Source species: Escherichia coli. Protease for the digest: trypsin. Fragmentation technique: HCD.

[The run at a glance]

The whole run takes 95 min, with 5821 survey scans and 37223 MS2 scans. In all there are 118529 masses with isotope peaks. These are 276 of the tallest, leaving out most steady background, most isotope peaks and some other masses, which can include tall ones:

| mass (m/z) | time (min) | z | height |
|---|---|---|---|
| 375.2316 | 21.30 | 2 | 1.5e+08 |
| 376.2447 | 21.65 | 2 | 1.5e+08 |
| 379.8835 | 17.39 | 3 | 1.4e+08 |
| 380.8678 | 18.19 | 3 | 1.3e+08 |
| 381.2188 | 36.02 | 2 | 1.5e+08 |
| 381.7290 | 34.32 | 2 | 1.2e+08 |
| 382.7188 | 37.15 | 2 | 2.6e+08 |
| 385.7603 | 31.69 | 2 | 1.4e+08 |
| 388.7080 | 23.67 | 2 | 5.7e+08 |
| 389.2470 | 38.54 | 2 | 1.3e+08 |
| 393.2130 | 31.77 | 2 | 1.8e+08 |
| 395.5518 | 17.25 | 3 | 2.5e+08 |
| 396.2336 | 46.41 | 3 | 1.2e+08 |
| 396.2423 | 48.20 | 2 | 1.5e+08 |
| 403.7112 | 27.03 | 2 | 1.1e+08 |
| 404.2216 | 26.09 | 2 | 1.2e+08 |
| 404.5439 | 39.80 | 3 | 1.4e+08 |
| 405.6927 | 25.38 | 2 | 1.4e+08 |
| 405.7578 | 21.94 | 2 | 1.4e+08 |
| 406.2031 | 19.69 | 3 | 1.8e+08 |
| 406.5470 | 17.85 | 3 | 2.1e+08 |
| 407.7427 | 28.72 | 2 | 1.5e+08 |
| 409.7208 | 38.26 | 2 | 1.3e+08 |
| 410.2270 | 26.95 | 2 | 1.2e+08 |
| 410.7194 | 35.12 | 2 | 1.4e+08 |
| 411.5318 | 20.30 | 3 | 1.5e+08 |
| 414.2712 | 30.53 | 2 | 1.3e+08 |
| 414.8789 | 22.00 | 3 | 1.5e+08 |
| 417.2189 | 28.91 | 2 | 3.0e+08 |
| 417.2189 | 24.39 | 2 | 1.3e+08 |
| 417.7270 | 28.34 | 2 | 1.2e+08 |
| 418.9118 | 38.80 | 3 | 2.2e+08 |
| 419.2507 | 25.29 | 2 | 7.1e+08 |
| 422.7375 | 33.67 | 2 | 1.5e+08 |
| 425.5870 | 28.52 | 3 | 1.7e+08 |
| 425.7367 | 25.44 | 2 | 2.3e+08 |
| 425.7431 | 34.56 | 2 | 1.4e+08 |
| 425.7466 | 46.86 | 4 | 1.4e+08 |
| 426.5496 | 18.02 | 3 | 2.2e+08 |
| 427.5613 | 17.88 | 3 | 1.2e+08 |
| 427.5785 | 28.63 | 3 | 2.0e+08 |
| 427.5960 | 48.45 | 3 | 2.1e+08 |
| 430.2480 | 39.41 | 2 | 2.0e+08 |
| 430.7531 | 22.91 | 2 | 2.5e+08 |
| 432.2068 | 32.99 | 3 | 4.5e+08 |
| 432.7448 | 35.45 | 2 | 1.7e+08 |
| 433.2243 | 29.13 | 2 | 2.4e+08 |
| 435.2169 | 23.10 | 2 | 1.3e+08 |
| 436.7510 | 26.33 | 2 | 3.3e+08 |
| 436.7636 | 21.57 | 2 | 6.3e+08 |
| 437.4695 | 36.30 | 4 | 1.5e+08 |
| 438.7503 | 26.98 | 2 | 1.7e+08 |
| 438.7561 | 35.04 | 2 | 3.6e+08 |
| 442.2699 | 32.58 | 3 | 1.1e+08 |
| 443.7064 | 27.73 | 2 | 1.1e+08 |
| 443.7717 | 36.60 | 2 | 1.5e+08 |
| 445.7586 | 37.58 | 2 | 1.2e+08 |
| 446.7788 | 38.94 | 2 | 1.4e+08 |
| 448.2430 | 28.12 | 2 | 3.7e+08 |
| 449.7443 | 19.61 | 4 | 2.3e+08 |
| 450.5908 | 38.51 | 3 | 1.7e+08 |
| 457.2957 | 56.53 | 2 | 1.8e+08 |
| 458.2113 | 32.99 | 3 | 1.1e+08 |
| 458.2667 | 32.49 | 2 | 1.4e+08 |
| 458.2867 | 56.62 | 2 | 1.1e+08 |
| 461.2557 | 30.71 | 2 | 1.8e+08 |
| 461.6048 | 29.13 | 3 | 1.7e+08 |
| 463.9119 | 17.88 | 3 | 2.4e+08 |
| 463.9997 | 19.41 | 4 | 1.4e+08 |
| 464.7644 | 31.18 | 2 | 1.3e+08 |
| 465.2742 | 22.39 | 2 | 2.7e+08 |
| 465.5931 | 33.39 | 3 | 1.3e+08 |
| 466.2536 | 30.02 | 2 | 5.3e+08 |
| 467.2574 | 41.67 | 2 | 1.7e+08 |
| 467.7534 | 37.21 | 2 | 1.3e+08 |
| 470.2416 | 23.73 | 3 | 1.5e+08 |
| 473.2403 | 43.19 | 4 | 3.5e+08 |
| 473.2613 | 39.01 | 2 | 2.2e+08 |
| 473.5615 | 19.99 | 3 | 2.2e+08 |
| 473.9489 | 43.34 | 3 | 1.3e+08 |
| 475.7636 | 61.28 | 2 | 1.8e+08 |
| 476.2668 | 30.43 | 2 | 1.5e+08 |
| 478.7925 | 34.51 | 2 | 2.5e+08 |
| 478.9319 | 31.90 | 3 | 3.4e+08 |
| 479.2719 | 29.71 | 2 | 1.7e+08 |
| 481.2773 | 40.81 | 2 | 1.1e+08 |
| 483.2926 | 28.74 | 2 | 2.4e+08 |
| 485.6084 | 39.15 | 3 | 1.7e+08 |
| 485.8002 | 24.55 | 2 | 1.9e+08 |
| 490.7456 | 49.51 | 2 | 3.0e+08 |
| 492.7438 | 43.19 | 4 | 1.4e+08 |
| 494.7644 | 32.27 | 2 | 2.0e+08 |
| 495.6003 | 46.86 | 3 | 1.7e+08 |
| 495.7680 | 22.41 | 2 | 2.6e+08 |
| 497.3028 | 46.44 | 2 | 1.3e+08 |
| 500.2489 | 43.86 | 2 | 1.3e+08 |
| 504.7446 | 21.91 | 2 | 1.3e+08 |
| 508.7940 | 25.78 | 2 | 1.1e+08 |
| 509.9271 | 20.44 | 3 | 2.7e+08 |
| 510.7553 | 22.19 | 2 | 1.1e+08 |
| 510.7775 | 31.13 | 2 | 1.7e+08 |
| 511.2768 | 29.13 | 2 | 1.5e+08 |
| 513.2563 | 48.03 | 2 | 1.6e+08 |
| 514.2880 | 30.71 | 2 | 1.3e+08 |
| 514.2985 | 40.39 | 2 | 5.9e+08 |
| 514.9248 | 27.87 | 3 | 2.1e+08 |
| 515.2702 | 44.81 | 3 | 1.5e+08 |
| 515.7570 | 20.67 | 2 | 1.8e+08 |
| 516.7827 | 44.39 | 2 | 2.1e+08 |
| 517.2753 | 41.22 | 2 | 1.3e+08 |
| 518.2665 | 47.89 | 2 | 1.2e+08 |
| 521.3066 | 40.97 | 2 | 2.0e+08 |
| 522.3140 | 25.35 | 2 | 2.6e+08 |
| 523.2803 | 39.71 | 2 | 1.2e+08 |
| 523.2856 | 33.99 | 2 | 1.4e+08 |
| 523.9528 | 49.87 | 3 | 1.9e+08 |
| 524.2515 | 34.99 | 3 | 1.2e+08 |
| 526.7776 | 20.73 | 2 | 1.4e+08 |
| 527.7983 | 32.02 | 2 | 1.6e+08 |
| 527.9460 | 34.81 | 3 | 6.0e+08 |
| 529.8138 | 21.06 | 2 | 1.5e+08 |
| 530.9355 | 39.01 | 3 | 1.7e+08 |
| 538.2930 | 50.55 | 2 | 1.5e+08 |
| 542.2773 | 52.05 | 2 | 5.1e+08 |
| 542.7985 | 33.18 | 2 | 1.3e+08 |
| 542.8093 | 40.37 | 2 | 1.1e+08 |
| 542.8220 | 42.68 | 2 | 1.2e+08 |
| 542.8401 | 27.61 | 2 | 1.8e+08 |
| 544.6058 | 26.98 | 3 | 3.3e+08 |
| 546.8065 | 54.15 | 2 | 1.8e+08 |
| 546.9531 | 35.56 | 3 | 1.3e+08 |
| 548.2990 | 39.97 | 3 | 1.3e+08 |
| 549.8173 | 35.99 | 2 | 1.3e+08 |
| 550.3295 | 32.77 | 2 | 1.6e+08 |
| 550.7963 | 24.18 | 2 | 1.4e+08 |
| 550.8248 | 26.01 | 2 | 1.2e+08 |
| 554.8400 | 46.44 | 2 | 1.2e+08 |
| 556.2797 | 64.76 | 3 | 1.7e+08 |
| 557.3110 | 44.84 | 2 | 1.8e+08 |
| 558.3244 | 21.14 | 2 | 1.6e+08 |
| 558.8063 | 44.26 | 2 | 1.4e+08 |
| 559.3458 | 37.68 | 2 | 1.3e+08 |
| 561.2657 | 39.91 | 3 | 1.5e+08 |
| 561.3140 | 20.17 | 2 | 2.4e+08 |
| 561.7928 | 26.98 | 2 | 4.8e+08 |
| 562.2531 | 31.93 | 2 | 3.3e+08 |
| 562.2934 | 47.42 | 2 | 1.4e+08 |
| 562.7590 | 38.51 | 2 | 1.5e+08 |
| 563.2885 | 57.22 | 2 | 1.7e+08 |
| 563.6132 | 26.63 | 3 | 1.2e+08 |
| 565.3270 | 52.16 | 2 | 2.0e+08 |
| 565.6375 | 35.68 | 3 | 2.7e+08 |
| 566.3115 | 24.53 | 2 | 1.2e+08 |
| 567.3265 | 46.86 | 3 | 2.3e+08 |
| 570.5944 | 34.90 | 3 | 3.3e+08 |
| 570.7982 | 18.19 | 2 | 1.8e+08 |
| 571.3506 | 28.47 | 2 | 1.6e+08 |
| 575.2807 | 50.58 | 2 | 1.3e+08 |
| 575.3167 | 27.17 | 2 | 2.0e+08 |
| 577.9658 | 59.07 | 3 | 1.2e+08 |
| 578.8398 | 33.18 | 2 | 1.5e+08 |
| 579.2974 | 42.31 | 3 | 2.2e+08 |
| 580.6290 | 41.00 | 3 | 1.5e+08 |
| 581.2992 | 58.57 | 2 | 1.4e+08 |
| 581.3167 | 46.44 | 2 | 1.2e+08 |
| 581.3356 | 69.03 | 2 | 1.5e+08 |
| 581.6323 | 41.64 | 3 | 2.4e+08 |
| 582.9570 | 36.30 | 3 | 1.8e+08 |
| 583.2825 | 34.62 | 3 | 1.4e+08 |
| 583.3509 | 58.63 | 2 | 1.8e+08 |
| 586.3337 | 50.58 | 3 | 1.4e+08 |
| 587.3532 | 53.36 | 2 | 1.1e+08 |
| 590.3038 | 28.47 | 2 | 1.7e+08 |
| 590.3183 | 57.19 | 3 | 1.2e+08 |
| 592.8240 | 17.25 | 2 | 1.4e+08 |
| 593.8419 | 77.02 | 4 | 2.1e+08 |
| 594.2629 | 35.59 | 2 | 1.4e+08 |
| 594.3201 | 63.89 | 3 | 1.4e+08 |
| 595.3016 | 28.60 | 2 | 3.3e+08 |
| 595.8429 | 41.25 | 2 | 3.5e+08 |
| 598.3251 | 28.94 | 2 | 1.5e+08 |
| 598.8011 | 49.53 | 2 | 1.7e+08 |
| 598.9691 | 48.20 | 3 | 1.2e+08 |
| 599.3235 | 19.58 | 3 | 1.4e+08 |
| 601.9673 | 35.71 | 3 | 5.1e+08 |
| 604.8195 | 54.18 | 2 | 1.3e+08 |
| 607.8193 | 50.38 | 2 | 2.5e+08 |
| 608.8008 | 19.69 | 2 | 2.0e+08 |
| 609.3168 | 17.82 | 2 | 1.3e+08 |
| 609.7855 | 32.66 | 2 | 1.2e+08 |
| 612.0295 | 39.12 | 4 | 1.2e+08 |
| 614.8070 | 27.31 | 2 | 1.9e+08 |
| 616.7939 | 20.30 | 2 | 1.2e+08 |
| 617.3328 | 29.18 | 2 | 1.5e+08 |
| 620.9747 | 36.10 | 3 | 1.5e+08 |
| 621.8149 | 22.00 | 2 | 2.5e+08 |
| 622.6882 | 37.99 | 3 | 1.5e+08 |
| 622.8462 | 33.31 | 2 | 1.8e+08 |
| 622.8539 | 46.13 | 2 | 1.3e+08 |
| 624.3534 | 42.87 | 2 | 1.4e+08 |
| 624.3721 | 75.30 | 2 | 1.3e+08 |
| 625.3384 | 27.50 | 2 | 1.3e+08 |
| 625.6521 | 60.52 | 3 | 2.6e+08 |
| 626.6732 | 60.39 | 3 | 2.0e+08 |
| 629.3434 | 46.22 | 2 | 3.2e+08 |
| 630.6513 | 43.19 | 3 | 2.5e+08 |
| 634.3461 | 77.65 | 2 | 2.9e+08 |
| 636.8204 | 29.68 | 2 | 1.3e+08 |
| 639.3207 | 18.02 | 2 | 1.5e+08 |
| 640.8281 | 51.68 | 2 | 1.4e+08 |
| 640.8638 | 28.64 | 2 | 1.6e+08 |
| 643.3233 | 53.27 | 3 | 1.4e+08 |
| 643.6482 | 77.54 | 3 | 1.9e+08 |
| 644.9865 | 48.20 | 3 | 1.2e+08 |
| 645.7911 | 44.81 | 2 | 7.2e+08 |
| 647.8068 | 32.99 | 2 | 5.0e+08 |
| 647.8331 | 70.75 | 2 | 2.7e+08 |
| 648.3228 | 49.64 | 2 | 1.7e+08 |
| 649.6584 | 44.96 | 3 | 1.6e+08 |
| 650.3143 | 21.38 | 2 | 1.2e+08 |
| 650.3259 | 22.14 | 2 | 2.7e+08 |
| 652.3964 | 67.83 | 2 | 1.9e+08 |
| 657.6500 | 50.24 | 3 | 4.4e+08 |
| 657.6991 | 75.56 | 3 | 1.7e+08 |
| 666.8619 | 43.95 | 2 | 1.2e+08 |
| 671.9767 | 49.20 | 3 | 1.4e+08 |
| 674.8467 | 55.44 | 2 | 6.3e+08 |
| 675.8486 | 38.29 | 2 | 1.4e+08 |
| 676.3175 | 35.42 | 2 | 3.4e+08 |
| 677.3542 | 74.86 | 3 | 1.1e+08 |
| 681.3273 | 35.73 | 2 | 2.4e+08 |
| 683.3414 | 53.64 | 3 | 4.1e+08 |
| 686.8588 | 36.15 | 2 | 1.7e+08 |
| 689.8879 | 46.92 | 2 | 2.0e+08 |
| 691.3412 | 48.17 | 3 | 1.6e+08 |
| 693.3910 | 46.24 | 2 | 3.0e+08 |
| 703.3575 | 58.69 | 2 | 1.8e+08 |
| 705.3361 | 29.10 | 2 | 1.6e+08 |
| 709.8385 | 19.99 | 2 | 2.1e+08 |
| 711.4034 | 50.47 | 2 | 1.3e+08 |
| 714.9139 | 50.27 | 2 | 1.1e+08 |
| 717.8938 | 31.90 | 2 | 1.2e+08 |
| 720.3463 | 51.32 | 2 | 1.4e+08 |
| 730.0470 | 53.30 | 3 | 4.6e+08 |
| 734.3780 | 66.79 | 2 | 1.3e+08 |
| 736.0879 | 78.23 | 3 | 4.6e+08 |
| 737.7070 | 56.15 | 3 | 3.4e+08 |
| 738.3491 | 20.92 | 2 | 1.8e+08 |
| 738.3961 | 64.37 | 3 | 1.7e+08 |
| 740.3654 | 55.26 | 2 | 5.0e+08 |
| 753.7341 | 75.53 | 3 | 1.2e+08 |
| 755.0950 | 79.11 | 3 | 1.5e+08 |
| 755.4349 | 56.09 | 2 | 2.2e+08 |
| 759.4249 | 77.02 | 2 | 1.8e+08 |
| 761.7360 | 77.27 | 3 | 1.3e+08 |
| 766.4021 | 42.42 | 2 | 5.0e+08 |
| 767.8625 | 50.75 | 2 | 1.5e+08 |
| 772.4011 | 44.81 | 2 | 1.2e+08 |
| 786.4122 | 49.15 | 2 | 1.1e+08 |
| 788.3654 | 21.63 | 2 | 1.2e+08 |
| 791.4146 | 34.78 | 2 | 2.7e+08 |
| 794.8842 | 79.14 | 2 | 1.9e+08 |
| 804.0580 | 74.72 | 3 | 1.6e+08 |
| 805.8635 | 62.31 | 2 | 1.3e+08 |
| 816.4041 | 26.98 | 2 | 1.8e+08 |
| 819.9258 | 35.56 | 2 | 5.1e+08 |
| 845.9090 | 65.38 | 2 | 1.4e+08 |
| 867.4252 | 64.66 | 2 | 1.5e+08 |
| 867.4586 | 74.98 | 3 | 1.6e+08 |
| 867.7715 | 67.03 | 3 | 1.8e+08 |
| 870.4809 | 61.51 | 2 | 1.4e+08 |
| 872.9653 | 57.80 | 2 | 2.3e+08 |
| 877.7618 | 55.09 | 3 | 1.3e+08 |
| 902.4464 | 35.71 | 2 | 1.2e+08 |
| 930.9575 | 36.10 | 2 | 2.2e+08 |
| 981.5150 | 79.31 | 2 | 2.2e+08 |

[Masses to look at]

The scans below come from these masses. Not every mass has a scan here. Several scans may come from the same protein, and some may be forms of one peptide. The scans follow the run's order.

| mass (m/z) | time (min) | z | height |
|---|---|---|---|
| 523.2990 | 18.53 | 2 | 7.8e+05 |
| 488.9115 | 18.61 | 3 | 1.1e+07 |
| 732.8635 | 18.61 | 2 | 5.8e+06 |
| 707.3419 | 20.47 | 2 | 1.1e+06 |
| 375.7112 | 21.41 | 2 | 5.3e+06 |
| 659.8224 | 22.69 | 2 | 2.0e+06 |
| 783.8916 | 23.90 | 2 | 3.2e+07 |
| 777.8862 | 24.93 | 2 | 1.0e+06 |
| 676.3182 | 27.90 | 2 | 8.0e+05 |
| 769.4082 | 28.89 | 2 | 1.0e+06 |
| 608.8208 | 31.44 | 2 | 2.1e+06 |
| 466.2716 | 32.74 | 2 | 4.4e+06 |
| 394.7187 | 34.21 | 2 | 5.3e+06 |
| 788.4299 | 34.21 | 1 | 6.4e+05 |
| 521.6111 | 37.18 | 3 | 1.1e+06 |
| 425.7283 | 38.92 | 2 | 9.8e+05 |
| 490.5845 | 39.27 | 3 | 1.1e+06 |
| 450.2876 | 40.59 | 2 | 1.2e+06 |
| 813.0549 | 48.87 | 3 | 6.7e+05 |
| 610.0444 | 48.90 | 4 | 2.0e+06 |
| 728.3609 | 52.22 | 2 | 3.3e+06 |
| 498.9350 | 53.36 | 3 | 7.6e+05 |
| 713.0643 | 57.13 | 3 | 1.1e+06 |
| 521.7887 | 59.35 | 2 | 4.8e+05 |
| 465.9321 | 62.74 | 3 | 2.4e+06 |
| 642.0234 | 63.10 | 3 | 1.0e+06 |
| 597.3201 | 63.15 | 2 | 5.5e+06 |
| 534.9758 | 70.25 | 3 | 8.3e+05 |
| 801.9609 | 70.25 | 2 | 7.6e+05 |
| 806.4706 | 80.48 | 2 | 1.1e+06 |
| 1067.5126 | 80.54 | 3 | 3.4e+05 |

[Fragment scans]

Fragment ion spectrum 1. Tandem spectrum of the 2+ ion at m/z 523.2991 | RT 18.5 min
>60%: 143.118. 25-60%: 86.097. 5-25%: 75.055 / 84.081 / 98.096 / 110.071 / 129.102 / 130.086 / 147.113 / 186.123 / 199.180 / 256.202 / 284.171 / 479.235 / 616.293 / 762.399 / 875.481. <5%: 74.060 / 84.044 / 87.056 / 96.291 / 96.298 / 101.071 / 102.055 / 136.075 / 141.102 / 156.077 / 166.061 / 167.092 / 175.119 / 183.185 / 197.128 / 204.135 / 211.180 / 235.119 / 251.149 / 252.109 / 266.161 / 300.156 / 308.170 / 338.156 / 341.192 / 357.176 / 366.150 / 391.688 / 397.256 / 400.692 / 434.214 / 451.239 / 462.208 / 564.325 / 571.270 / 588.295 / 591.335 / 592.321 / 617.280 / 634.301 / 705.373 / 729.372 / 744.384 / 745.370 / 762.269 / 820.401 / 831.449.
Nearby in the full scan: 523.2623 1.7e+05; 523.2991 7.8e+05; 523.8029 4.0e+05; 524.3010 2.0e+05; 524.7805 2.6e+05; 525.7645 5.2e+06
Candidates: not identified

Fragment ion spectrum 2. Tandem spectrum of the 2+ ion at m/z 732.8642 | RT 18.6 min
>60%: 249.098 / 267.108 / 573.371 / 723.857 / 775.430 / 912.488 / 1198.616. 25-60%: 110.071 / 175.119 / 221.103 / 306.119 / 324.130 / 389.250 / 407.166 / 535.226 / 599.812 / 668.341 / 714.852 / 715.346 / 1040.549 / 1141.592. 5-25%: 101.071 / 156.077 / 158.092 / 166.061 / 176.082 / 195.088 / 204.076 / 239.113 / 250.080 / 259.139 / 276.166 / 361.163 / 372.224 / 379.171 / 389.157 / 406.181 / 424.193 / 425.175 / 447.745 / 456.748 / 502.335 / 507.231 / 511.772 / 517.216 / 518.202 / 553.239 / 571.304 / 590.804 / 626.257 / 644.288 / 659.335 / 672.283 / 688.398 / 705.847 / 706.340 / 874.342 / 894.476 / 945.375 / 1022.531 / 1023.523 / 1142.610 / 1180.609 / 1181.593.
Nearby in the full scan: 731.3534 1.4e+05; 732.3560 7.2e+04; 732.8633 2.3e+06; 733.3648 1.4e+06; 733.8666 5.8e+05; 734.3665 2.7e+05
Candidates:
1. EHGTQHSDAILTR 99%
Interpreted peaks:
mz,ion
175.119,y1
276.166,y2
389.250,y3
502.335,y4
573.371,y5
688.398,y6
775.430,y7
912.488,y8
456.748,y8 2+
1040.549,y9
1141.592,y10
571.304,y10 2+
1198.616,y11
599.812,y11 2+
668.341,y12 2+
267.108,b2
324.130,b3
425.175,b4
553.239,b5
158.092,y1-NH3
259.139,y2-NH3
372.224,y3-NH3
894.476,y8-H2O
447.745,y8-H2O 2+
1022.531,y9-H2O
1023.523,y9-NH3
511.772,y9-H2O 2+
1180.609,y11-H2O
1181.593,y11-NH3
590.804,y11-H2O 2+
659.335,y12-H2O 2+
249.098,b2-H2O
306.119,b3-H2O
407.166,b4-H2O
535.226,b5-H2O
672.283,b6-H2O
874.342,b8-H2O
945.375,b9-H2O
239.113,a2
723.857,precursor-H2O 2+
195.088,int. HG
424.193,int. HGTQ
101.071,imm. Q
110.071,imm. H

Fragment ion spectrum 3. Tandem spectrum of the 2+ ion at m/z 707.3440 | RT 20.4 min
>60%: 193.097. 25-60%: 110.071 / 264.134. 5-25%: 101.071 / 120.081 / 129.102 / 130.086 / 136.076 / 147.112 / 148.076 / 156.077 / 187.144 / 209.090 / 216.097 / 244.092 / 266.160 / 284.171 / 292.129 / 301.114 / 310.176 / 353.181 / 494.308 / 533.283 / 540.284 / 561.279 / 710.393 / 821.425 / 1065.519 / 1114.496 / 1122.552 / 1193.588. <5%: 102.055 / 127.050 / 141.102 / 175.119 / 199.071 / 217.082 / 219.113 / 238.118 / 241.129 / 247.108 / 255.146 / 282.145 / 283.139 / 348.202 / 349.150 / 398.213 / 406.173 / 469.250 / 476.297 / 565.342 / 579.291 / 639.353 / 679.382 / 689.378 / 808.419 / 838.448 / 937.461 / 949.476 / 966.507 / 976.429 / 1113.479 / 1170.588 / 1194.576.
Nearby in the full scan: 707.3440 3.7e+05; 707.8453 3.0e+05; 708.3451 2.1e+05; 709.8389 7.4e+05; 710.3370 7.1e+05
Candidates:
1. (cam)-YAGGAEENAPLHK 90%
Interpreted peaks:
mz,ion
147.112,y1
284.171,y2
494.308,y4
565.342,y5
679.382,y6
1122.552,y11
1193.588,y12
292.129,b2
349.150,b3
406.173,b4
129.102,y1-H2O
130.086,y1-NH3
266.160,y2-H2O
476.297,y4-H2O
1113.479,b11-NH3
193.097,a1
264.134,a2
216.097,int. EN-CO
244.092,int. EN
283.139,int. NAP
348.202,int. PLH
102.055,imm. E
110.071,imm. H
136.076,imm. Y

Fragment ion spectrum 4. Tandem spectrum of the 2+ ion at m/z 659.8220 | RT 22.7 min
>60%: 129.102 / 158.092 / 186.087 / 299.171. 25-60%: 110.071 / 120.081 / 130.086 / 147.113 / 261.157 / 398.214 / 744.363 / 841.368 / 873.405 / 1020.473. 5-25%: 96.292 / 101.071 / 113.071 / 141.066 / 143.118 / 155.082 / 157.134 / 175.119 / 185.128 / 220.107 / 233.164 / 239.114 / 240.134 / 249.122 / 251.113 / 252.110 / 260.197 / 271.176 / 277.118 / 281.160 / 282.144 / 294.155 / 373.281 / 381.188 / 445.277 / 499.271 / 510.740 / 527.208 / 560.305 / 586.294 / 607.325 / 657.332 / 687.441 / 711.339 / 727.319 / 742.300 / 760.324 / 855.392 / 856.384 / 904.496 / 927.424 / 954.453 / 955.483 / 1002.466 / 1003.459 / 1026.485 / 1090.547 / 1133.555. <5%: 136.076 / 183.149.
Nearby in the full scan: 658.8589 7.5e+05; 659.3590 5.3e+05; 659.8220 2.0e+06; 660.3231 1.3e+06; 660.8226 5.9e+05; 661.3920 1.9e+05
Candidates:
1. NALFESASTHNK 99%
Interpreted peaks:
mz,ion
147.113,y1
261.157,y2
398.214,y3
586.294,y5
657.332,y6
744.363,y7
873.405,y8
1020.473,y9
510.740,y9 2+
1133.555,y10
186.087,b2
299.171,b3
129.102,y1-H2O
130.086,y1-NH3
381.188,y3-NH3
855.392,y8-H2O
856.384,y8-NH3
1002.466,y9-H2O
281.160,b3-H2O
282.144,b3-NH3
158.092,a2
271.176,a3
157.134,int. AL-CO
185.128,int. AL
239.114,int. TH
249.122,int. FE-CO
252.110,int. HN
277.118,int. FE
110.071,imm. H
120.081,imm. F

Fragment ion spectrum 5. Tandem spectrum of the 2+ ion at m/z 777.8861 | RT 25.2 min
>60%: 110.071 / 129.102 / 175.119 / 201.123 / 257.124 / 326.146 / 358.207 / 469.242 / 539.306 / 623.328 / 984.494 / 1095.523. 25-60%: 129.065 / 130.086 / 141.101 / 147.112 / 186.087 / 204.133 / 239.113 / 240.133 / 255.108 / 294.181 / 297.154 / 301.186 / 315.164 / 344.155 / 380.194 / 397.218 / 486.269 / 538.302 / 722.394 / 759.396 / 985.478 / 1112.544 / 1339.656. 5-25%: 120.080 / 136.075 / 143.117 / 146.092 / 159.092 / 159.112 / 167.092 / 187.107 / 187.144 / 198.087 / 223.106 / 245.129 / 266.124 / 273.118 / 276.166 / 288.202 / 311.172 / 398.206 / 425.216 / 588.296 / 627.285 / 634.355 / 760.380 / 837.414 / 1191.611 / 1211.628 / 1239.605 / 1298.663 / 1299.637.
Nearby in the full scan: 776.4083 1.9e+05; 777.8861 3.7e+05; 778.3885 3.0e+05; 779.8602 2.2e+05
Candidates: no confident match

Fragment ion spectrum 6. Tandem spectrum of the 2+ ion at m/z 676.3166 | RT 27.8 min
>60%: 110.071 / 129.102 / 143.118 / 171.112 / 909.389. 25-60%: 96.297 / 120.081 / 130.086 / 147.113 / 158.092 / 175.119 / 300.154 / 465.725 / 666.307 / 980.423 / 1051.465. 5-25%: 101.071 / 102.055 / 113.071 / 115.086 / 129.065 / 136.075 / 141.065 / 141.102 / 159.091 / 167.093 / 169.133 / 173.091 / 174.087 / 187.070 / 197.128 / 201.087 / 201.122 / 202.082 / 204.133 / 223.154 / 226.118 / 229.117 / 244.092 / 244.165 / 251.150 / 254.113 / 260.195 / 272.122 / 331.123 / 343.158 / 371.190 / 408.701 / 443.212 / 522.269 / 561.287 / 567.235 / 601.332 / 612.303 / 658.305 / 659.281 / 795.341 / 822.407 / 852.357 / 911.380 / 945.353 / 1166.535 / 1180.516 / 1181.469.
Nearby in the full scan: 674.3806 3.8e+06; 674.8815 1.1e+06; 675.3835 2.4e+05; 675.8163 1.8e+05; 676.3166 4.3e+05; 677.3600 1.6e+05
Candidates:
1. AVEAAGGEVC(cam)MTR via the M+1 peak 90%
2. NSEAQHYDFIK 5%
More than one peptide fits the precursor and some of the fragments.
Interpreted peaks (best match):
mz,ion
175.119,y1
567.235,y4
666.307,y5
795.341,y6
852.357,y7
909.389,y8
980.423,y9
1051.465,y10
1180.516,y11
171.112,b2
300.154,b3
371.190,b4
158.092,y1-NH3
143.118,a2
244.092,int. GGE
254.113,int. EAA-H2O
272.122,int. EAA
343.158,int. GGEV
102.055,imm. E

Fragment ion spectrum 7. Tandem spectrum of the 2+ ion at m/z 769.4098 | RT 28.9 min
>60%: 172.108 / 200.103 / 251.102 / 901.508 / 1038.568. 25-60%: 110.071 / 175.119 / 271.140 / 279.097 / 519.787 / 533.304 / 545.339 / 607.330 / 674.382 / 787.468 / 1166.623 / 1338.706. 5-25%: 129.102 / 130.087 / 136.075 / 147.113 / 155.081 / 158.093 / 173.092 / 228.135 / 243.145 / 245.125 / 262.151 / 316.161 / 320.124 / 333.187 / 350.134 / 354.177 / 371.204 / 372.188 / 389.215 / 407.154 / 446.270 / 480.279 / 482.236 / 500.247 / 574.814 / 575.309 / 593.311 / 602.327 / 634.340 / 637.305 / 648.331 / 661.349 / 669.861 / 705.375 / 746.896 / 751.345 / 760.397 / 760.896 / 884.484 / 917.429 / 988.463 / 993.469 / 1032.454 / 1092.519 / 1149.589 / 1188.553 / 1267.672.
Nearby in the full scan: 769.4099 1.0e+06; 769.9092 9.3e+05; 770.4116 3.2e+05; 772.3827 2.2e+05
Candidates:
1. (cam)-AAATQHNLEVLASR 90%
Interpreted peaks:
mz,ion
175.119,y1
262.151,y2
333.187,y3
446.270,y4
545.339,y5
674.382,y6
787.468,y7
901.508,y8
1038.568,y9
519.787,y9 2+
1166.623,y10
1267.672,y11
634.340,y11 2+
1338.706,y12
669.861,y12 2+
705.375,y13 2+
200.103,b2
271.140,b3
372.188,b4
500.247,b5
637.305,b6
751.345,b7
993.469,b9
158.093,y1-NH3
245.125,y2-NH3
316.161,y3-NH3
884.484,y8-NH3
1149.589,y10-NH3
574.814,y10-H2O 2+
575.309,y10-NH3 2+
661.349,y12-NH3 2+
354.177,b4-H2O
482.236,b5-H2O
172.108,a2
243.145,a3
760.397,precursor-H2O 2+
760.896,precursor-NH3 2+
155.081,int. AT-H2O
173.092,int. AT
228.135,int. NL
110.071,imm. H

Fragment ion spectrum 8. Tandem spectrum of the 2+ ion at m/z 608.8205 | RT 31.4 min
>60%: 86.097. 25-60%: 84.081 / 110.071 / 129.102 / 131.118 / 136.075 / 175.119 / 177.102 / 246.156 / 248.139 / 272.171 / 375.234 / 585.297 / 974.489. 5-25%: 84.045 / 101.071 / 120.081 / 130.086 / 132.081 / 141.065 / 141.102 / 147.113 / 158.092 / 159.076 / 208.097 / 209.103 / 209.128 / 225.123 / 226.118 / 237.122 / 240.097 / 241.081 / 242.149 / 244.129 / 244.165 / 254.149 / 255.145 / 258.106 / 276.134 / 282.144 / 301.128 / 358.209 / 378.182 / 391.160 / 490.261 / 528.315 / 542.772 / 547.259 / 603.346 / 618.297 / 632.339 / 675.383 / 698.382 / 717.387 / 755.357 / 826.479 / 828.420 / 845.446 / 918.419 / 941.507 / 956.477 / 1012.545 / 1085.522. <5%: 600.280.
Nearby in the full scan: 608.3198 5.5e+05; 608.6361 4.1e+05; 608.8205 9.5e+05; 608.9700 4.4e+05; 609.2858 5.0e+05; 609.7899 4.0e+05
Candidates:
1. (cam)-FADKLPSEPR 85%
2. anything else 15%
Interpreted peaks:
mz,ion
175.119,y1
272.171,y2
585.297,y5
698.382,y6
826.479,y7
941.507,y8
1012.545,y9
276.134,b2
391.160,b3
632.339,b5
158.092,y1-NH3
255.145,y2-NH3
177.102,a1
248.139,a2
84.045,imm. E-H2O
84.081,imm. K-NH3
86.097,imm. L/I
120.081,imm. F
Probably mixed in: LQEQNIDSLR, 2+, precursor 608.32. Ions: b2 242.149, y3 375.234, y4 490.261, y5 603.346, y6 717.387, y7 845.446, y8 974.489

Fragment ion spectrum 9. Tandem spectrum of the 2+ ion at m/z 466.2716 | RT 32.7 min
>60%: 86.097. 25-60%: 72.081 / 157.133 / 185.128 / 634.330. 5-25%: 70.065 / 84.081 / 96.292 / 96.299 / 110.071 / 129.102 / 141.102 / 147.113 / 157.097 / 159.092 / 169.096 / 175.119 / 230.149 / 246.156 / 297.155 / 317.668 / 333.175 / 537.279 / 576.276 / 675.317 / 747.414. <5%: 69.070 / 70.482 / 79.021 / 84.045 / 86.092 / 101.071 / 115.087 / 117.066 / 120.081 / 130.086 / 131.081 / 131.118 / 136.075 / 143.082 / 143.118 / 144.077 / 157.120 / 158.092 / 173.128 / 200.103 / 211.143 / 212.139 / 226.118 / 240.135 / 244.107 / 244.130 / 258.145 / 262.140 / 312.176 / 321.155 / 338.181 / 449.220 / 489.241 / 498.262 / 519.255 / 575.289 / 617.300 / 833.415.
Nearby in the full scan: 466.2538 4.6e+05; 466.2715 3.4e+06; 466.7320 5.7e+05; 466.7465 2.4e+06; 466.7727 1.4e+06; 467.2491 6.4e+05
Candidates:
1. AILPAQYR 99%
Interpreted peaks:
mz,ion
175.119,y1
338.181,y2
537.279,y4
634.330,y5
317.668,y5 2+
747.414,y6
185.128,b2
158.092,y1-NH3
321.155,y2-NH3
617.300,y5-NH3
157.133,a2
141.102,int. PA-CO
169.096,int. PA
200.103,int. AQ
211.143,int. LP
297.155,int. PAQ
70.065,imm. P
84.045,imm. Q-NH3
86.097,imm. L/I
101.071,imm. Q
136.075,imm. Y

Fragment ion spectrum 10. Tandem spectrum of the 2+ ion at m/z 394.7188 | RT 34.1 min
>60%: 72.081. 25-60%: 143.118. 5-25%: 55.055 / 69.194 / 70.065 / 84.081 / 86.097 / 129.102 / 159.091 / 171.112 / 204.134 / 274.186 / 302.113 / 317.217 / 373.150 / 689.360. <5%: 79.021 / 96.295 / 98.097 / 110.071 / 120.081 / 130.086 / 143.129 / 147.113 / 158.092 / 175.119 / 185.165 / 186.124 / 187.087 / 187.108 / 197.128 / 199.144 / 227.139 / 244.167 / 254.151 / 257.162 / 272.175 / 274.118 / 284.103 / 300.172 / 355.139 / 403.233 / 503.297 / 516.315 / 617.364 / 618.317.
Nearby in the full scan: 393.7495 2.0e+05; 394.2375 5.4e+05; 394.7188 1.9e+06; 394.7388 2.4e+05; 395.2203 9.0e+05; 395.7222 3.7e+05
Candidates:
1. VADWLGK 99%
Interpreted peaks:
mz,ion
147.113,y1
204.134,y2
317.217,y3
503.297,y4
618.317,y5
689.360,y6
171.112,b2
129.102,y1-H2O
130.086,y1-NH3
186.124,y2-H2O
187.108,y2-NH3
143.118,a2
272.175,int. WL-CO
274.118,int. DW-CO
300.172,int. WL
302.113,int. DW
373.150,int. ADW
72.081,imm. V
84.081,imm. K-NH3
86.097,imm. L/I
159.091,imm. W

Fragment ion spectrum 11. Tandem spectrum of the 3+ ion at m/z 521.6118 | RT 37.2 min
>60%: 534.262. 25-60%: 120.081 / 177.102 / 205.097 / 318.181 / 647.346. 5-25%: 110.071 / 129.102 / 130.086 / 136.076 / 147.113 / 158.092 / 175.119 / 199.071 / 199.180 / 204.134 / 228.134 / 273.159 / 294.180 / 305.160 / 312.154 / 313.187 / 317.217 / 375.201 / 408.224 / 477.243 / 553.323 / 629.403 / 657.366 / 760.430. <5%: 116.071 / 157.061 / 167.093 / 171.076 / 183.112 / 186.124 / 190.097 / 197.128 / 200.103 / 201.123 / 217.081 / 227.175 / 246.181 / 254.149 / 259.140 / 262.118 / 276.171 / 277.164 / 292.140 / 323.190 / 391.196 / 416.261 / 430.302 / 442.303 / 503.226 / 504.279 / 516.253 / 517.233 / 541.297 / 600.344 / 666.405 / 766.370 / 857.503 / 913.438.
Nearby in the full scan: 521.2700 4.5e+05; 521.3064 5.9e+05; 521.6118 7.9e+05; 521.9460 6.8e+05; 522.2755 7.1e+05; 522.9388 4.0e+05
Candidates: no reliable match

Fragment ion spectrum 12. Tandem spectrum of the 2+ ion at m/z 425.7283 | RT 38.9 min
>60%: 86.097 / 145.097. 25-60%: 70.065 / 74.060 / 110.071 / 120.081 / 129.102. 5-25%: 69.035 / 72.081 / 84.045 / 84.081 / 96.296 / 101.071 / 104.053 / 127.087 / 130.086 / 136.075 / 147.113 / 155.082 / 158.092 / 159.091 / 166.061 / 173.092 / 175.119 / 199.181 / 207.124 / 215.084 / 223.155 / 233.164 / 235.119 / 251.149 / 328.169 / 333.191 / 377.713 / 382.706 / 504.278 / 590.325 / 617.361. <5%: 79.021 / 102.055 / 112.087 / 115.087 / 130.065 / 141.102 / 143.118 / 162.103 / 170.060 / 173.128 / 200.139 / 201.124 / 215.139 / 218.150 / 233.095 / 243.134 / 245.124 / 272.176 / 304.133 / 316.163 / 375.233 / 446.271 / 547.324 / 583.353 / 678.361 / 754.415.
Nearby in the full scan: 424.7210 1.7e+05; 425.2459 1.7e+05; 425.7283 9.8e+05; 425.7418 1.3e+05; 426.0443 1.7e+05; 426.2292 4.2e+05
Candidates:
1. TAMTLWK 95%
Interpreted peaks:
mz,ion
147.113,y1
333.191,y2
446.271,y3
547.324,y4
678.361,y5
173.092,b2
304.133,b3
129.102,y1-H2O
130.086,y1-NH3
316.163,y2-NH3
155.082,b2-H2O
74.060,a1
145.097,a2
84.081,imm. K-NH3
86.097,imm. L/I
104.053,imm. M
159.091,imm. W

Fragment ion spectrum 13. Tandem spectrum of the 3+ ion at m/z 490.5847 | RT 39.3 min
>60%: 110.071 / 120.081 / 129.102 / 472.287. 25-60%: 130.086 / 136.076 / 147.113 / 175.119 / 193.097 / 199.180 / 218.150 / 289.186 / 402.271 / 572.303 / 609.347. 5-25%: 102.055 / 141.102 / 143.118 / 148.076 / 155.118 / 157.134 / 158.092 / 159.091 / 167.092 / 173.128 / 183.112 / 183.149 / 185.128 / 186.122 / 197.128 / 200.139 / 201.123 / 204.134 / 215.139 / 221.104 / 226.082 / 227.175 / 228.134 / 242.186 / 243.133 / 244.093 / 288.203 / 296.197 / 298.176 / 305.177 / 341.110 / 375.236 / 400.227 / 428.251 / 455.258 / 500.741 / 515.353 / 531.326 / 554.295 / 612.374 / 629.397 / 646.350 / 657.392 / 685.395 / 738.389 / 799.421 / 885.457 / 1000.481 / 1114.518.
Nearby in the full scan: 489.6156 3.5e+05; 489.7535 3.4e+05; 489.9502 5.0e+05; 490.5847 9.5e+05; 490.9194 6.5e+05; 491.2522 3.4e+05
Candidates:
1. ILENDFEHPSIR 99%
Interpreted peaks:
mz,ion
175.119,y1
288.203,y2
375.236,y3
472.287,y4
609.347,y5
305.177,y5 2+
738.389,y6
885.457,y7
1000.481,y8
500.741,y8 2+
1114.518,y9
227.175,b2
158.092,y1-NH3
455.258,y4-NH3
228.134,y4-NH3 2+
199.180,a2
298.176,int. PSI
102.055,imm. E
110.071,imm. H
120.081,imm. F

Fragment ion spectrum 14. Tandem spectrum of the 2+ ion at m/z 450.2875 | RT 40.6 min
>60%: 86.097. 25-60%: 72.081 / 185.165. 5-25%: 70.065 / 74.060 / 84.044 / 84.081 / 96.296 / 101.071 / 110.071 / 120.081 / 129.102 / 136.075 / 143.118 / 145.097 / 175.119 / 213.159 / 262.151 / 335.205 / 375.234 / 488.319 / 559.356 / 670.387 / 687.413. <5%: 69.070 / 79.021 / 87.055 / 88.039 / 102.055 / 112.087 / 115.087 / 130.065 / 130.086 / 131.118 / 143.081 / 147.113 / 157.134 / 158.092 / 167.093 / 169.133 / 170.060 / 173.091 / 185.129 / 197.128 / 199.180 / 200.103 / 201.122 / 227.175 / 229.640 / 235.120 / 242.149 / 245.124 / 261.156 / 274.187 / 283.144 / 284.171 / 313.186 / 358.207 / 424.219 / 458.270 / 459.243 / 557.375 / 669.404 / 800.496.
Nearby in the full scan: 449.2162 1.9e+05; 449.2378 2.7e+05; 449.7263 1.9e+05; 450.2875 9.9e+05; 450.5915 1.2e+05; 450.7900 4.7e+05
Candidates:
1. VLQALLSR 99%
Interpreted peaks:
mz,ion
175.119,y1
262.151,y2
375.234,y3
488.319,y4
559.356,y5
687.413,y6
800.496,y7
213.159,b2
158.092,y1-NH3
245.124,y2-NH3
358.207,y3-NH3
669.404,y6-H2O
670.387,y6-NH3
335.205,y6-H2O 2+
185.165,a2
157.134,int. AL-CO
185.129,int. AL
199.180,int. LL-CO
200.103,int. QA
201.122,int. LS
227.175,int. LL
242.149,int. LQ
313.186,int. LQA
72.081,imm. V
84.044,imm. Q-NH3
86.097,imm. L/I
101.071,imm. Q
112.087,imm. R-NH3

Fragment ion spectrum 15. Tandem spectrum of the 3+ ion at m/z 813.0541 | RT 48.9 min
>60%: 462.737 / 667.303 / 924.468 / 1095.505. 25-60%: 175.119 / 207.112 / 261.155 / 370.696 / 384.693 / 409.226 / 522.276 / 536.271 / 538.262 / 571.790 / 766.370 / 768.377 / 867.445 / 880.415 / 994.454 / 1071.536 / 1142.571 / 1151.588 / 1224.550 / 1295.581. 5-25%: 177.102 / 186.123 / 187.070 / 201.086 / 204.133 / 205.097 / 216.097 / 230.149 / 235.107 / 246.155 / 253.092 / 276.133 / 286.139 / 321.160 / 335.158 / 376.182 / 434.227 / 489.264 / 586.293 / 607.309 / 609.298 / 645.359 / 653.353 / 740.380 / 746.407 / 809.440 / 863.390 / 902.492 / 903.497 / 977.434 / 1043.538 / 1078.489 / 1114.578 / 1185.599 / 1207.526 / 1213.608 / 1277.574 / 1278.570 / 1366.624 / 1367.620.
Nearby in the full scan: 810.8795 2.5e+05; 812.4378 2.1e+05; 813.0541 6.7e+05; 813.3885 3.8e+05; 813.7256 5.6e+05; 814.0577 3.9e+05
Candidates:
1. DHRPYVVGFAAETNNVEEYAR 99%
Interpreted peaks:
mz,ion
175.119,y1
246.155,y2
538.262,y4
667.303,y5
766.370,y6
880.415,y7
994.454,y8
1095.505,y9
1224.550,y10
1295.581,y11
1366.624,y12
253.092,b2
335.158,b5 2+
768.377,b6
384.693,b6 2+
867.445,b7
434.227,b7 2+
924.468,b8
462.737,b8 2+
1071.536,b9
536.271,b9 2+
1142.571,b10
571.790,b10 2+
1213.608,b11
607.309,b11 2+
863.390,y7-NH3
977.434,y8-NH3
1207.526,y10-NH3
1277.574,y11-H2O
376.182,b6-NH3 2+
740.380,a6
1043.538,a9
1114.578,a10
177.102,int. GF-CO
201.086,int. AE
205.097,int. GF
207.112,int. YA-CO
216.097,int. TN
235.107,int. YA
276.133,int. GFA
1278.570,y11-H2O isotope
1367.620,y12 isotope

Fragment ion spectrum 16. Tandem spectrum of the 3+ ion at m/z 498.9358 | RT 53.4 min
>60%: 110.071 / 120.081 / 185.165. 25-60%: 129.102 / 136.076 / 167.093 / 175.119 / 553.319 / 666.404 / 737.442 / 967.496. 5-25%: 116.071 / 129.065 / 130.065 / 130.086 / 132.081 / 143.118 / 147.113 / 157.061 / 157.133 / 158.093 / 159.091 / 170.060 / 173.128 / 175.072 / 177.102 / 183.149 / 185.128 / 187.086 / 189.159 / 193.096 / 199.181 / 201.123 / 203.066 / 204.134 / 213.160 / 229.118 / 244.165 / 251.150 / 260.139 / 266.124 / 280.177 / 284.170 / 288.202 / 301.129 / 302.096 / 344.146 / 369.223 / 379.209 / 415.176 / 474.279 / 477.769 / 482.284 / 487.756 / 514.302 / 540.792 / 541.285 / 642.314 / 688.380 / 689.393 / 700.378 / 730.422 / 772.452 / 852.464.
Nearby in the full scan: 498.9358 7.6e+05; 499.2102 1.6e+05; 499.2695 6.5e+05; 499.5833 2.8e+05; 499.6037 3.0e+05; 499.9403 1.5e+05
Candidates:
1. IVSDLDDAIAH(cam)IR 90%
Interpreted peaks:
mz,ion
175.119,y1
288.202,y2
482.284,y3
553.319,y4
666.404,y5
737.442,y6
369.223,y6 2+
852.464,y7
967.496,y8
540.792,y9 2+
213.160,b2
158.093,y1-NH3
185.165,a2
302.096,int. DDA
344.146,int. DLD
379.209,int. IAH(cam)
110.071,imm. H

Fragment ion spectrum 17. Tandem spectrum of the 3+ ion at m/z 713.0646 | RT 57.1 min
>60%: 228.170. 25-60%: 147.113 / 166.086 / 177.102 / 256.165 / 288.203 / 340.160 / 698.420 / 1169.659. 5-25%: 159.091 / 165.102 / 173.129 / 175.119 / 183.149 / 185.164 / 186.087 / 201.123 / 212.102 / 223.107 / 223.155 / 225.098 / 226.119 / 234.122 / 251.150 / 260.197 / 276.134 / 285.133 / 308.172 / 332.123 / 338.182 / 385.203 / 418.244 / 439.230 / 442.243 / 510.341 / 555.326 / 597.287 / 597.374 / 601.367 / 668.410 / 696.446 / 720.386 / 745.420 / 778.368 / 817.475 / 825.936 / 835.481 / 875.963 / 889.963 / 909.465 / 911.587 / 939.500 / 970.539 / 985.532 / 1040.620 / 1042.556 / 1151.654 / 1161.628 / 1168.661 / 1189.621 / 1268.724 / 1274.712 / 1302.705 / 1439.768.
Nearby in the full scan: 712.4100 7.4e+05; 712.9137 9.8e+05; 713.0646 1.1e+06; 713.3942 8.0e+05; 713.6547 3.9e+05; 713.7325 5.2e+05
Candidates:
1. (cam)-RVELITTDGFLHPNQVLK 35%
2. RVE(cam)LITTDGFLHPNQVLK 15%
3. anything else 50%
The doubt is over which residue is modified.
Interpreted peaks (best match):
mz,ion
147.113,y1
260.197,y2
601.367,y5
698.420,y6
835.481,y7
418.244,y7 2+
442.243,b3
555.326,b4
668.410,b5
985.532,b8
1042.556,b9
1189.621,b10
1302.705,b11
1439.768,b12
720.386,b12 2+
825.936,b14 2+
889.963,b15 2+
939.500,b16 2+
1161.628,a10
1274.712,a11
340.160,int. PNQ
439.230,int. PNQV

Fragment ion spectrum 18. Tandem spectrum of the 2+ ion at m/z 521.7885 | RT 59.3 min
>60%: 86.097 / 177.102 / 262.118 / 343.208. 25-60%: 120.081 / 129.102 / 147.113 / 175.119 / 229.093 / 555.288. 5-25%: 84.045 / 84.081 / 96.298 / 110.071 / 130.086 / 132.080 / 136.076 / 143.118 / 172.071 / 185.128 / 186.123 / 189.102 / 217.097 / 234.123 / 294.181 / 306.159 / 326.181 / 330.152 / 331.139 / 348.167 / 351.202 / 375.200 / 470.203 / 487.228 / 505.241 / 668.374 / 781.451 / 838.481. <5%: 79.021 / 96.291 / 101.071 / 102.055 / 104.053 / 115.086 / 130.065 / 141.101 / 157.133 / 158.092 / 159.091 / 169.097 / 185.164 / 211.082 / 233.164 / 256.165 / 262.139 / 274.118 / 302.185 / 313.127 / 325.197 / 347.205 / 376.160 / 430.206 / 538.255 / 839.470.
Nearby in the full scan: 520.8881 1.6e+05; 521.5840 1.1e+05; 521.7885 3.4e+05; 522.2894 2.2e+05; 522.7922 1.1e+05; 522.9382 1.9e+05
Candidates:
1. (cam)-FGLLPDPAR 90%
Interpreted peaks:
mz,ion
175.119,y1
343.208,y3
555.288,y5
668.374,y6
781.451,y7
838.481,y8
262.118,b2
375.200,b3
158.092,y1-NH3
325.197,y3-H2O
326.181,y3-NH3
538.255,y5-NH3
177.102,a1
234.123,a2
347.205,a3
141.101,int. PA-CO
169.097,int. PA
86.097,imm. L/I
120.081,imm. F

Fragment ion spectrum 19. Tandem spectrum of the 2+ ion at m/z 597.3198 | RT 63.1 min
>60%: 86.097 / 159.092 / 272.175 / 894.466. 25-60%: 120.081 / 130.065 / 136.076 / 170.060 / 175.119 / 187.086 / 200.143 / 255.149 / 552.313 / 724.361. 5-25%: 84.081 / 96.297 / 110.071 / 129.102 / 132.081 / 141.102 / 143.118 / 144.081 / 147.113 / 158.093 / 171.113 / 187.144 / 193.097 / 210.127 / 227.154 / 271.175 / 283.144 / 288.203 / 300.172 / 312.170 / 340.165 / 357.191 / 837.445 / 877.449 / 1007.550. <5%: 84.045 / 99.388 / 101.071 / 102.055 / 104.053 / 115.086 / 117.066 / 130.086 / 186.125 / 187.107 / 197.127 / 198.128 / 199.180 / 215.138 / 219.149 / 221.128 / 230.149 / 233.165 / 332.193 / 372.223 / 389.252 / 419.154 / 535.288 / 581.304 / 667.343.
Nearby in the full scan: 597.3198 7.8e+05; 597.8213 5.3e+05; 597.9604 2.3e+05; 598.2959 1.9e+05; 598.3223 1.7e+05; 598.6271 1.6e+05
Candidates:
1. WIGIGDYTIR 99%
Interpreted peaks:
mz,ion
175.119,y1
288.203,y2
389.252,y3
552.313,y4
667.343,y5
724.361,y6
837.445,y7
894.466,y8
1007.550,y9
300.172,b2
357.191,b3
158.093,y1-NH3
271.175,y2-NH3
372.223,y3-NH3
535.288,y4-NH3
272.175,a2
143.118,int. IG-CO
171.113,int. IG
187.144,int. TI-CO
197.127,int. TI-H2O
215.138,int. TI
86.097,imm. L/I
136.076,imm. Y
159.092,imm. W

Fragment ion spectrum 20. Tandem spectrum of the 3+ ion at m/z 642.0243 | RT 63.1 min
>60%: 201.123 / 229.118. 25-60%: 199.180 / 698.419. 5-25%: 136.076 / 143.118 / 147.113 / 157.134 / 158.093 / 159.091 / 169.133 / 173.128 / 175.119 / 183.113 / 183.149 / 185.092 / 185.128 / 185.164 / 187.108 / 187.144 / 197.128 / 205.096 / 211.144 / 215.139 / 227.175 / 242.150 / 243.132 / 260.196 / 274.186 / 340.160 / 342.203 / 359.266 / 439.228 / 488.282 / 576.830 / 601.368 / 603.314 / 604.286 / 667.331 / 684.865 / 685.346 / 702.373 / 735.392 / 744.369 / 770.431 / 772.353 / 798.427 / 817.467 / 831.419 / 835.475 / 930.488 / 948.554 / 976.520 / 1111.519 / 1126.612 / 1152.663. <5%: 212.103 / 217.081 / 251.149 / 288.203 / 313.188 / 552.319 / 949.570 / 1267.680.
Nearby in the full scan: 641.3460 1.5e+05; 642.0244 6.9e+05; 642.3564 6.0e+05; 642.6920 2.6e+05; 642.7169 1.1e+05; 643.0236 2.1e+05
Candidates:
1. VELITTDGFLHPNQVLK 99%
Interpreted peaks:
mz,ion
147.113,y1
260.196,y2
359.266,y3
601.368,y5
698.419,y6
835.475,y7
948.554,y8
1152.663,y10
576.830,y10 2+
1267.680,y11
684.865,y12 2+
735.392,y13 2+
229.118,b2
342.203,b3
201.123,a2
187.144,int. IT-CO
197.128,int. IT-H2O
199.180,int. LI-CO
205.096,int. GF
212.103,int. PN
215.139,int. IT
217.081,int. TD
227.175,int. LI
243.132,int. EL
251.149,int. LH
340.160,int. PNQ
439.228,int. PNQV

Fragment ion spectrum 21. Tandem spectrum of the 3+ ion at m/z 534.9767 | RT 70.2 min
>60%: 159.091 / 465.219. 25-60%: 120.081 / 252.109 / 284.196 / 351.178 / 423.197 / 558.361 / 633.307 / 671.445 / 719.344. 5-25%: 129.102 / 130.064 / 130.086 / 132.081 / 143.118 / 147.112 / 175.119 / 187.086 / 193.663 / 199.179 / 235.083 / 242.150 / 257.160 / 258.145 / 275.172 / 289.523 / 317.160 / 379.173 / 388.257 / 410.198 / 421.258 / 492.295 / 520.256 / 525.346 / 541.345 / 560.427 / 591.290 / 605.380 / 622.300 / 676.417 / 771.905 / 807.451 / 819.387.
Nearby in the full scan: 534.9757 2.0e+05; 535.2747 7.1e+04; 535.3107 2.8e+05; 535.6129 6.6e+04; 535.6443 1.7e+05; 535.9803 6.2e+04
Candidates:
1. NHVNPAWLIGLLQK 99%
Interpreted peaks:
mz,ion
147.112,y1
275.172,y2
388.257,y3
558.361,y5
671.445,y6
676.417,y12 2+
252.109,b2
351.178,b3
465.219,b4
633.307,b6
317.160,b6 2+
819.387,b7
410.198,b7 2+
129.102,y1-H2O
130.086,y1-NH3
257.160,y2-H2O
258.145,y2-NH3
235.083,b2-NH3
242.150,int. LQ
284.196,int. LIG
159.091,imm. W

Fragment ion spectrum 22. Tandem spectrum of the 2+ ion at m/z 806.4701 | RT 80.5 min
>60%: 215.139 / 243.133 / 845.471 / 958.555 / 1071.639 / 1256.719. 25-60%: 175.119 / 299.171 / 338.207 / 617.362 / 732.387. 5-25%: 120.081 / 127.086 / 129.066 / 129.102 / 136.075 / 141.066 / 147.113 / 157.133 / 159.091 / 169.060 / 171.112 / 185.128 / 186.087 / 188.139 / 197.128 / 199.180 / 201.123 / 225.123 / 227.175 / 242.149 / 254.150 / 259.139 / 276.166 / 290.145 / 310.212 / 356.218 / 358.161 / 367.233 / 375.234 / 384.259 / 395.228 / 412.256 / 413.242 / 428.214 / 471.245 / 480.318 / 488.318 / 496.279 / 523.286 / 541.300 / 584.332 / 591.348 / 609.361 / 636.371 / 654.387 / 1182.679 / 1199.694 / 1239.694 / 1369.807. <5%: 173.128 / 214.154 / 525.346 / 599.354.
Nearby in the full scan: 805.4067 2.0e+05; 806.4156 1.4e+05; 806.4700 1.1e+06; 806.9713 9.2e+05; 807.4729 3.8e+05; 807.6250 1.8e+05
Candidates:
1. ELLGQLLLDEIVTR 99%
Interpreted peaks:
mz,ion
175.119,y1
276.166,y2
375.234,y3
488.318,y4
617.362,y5
732.387,y6
845.471,y7
958.555,y8
1071.639,y9
1199.694,y10
1256.719,y11
1369.807,y12
243.133,b2
356.218,b3
413.242,b4
541.300,b5
654.387,b6
259.139,y2-NH3
599.354,y5-H2O
1182.679,y10-NH3
591.348,y10-H2O 2+
1239.694,y11-NH3
225.123,b2-H2O
338.207,b3-H2O
395.228,b4-H2O
523.286,b5-H2O
636.371,b6-H2O
215.139,a2
171.112,int. LG
173.128,int. VT-CO
186.087,int. GQ
199.180,int. LL-CO
201.123,int. VT
214.154,int. QL-CO
227.175,int. LL
242.149,int. QL
299.171,int. LGQ
358.161,int. LDE
412.256,int. LLGQ
471.245,int. LLDE

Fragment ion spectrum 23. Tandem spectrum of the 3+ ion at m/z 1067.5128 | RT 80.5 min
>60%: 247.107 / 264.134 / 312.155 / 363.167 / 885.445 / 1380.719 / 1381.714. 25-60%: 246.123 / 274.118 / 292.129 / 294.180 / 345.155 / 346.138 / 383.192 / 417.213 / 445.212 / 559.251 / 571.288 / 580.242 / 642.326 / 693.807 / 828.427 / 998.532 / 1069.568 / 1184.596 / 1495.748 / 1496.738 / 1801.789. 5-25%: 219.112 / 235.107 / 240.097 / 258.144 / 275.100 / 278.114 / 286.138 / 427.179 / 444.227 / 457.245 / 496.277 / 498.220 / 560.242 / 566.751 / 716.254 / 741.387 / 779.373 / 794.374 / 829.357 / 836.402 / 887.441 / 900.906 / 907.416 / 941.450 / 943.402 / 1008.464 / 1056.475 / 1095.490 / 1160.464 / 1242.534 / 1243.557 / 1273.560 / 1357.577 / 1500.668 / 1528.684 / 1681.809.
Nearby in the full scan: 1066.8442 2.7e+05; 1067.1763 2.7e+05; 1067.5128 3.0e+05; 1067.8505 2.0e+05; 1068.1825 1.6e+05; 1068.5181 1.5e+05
Candidates:
1. QYAVDFSGDGHINLWDPVDAIGSVANYFK via the M+2 peak 95%
Interpreted peaks:
mz,ion
294.180,y2
457.245,y3
571.288,y4
642.326,y5
741.387,y6
828.427,y7
885.445,y8
998.532,y9
1069.568,y10
1184.596,y11
1380.719,y13
1495.748,y14
1681.809,y15
292.129,b2
363.167,b3
274.118,b2-H2O
275.100,b2-NH3
345.155,b3-H2O
346.138,b3-NH3
444.227,b4-H2O
445.212,b4-NH3
559.251,b5-H2O
1160.464,b11-NH3
580.242,b11-H2O 2+
1273.560,b12-NH3
693.807,b13-H2O 2+
1500.668,b14-NH3
1801.789,b16-NH3
900.906,b16-H2O 2+
1056.475,b19-H2O 2+
264.134,a2
235.107,int. YA
258.144,int. IGS
278.114,int. NY
286.138,int. AVD
312.155,int. DPV
383.192,int. PVDA
427.179,int. DPVD
496.277,int. PVDAI
1381.714,y13 isotope

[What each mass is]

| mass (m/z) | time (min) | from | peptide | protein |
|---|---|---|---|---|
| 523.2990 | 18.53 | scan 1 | not assigned | - |
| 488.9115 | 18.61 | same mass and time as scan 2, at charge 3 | EHGTQHSDAILTR | proA |
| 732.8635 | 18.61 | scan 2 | EHGTQHSDAILTR | proA |
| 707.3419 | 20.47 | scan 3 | (cam)-YAGGAEENAPLHK | mfd |
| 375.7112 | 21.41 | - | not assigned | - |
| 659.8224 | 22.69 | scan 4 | NALFESASTHNK | DUF262 domain-containing protein (A0A9Q6ZVW8) |
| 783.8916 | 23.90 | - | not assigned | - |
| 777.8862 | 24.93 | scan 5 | not assigned | - |
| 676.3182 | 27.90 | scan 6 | AVEAAGGEVC(cam)MTR via the M+1 peak | - |
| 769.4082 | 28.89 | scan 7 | (cam)-AAATQHNLEVLASR | coaBC |
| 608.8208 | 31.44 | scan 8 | (cam)-FADKLPSEPR | thrB |
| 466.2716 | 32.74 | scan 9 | AILPAQYR | thrB |
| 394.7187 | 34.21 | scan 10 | VADWLGK | thrB |
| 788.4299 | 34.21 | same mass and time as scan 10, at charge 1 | VADWLGK | thrB |
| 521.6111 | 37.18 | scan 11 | not assigned | - |
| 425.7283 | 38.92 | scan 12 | TAMTLWK | coaA |
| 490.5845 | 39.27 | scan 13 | ILENDFEHPSIR | DUF262 domain-containing protein (A0A9Q6ZVW8) |
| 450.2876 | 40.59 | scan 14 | VLQALLSR | coaA |
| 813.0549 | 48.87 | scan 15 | DHRPYVVGFAAETNNVEEYAR | coaBC |
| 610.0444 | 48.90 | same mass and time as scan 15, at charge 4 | DHRPYVVGFAAETNNVEEYAR | coaBC |
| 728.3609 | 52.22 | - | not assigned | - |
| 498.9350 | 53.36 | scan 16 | IVSDLDDAIAH(cam)IR | proA |
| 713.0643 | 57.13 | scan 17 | (cam)-RVELITTDGFLHPNQVLK (only a guess) | coaA, if the peptide is right |
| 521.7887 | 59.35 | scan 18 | (cam)-FGLLPDPAR | mfd |
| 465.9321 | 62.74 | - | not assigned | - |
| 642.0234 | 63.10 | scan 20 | VELITTDGFLHPNQVLK | coaA |
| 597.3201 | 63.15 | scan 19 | WIGIGDYTIR | proA |
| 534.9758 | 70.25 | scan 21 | NHVNPAWLIGLLQK | mfd |
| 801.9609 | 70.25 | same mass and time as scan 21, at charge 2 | NHVNPAWLIGLLQK | mfd |
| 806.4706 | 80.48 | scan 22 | ELLGQLLLDEIVTR | coaBC |
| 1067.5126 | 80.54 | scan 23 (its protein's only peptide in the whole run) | QYAVDFSGDGHINLWDPVDAIGSVANYFK via the M+2 peak | mltB (rests on one peptide) |

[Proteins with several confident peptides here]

- Scans 2, 16 and 19: 3 peptides of Gamma-glutamyl phosphate reductase (proA, Q8X7N4). These scans cover residues 322-347 and 407-416 of its 417 residues.
- Scans 3, 18 and 21: 3 peptides of Transcription-repair-coupling factor (mfd, P30958). These scans cover residues 532-544, 1050-1058 and 1093-1106 of its 1148 residues.
- Scans 4 and 13: 2 peptides of DUF262 domain-containing protein (Z5950, A0A9Q6ZVW8). These scans cover residues 118-129 and 205-216 of its 452 residues.
- Scans 7, 15 and 22: 3 peptides of Coenzyme A biosynthesis bifunctional protein CoaBC (coaBC, P0ABQ0). These scans cover residues 131-144, 319-339 and 386-399 of its 406 residues.
- Scans 8, 9 and 10: 3 peptides of Homoserine kinase (thrB, Q8XA82). These scans cover residues 52-61, 189-196 and 279-285 of its 310 residues.
- Scans 12, 14 and 20: 3 peptides of Pantothenate kinase (coaA, P0A6I5). These scans cover residues 107-114, 121-137 and 273-279 of its 316 residues. Scan 17 may belong here too.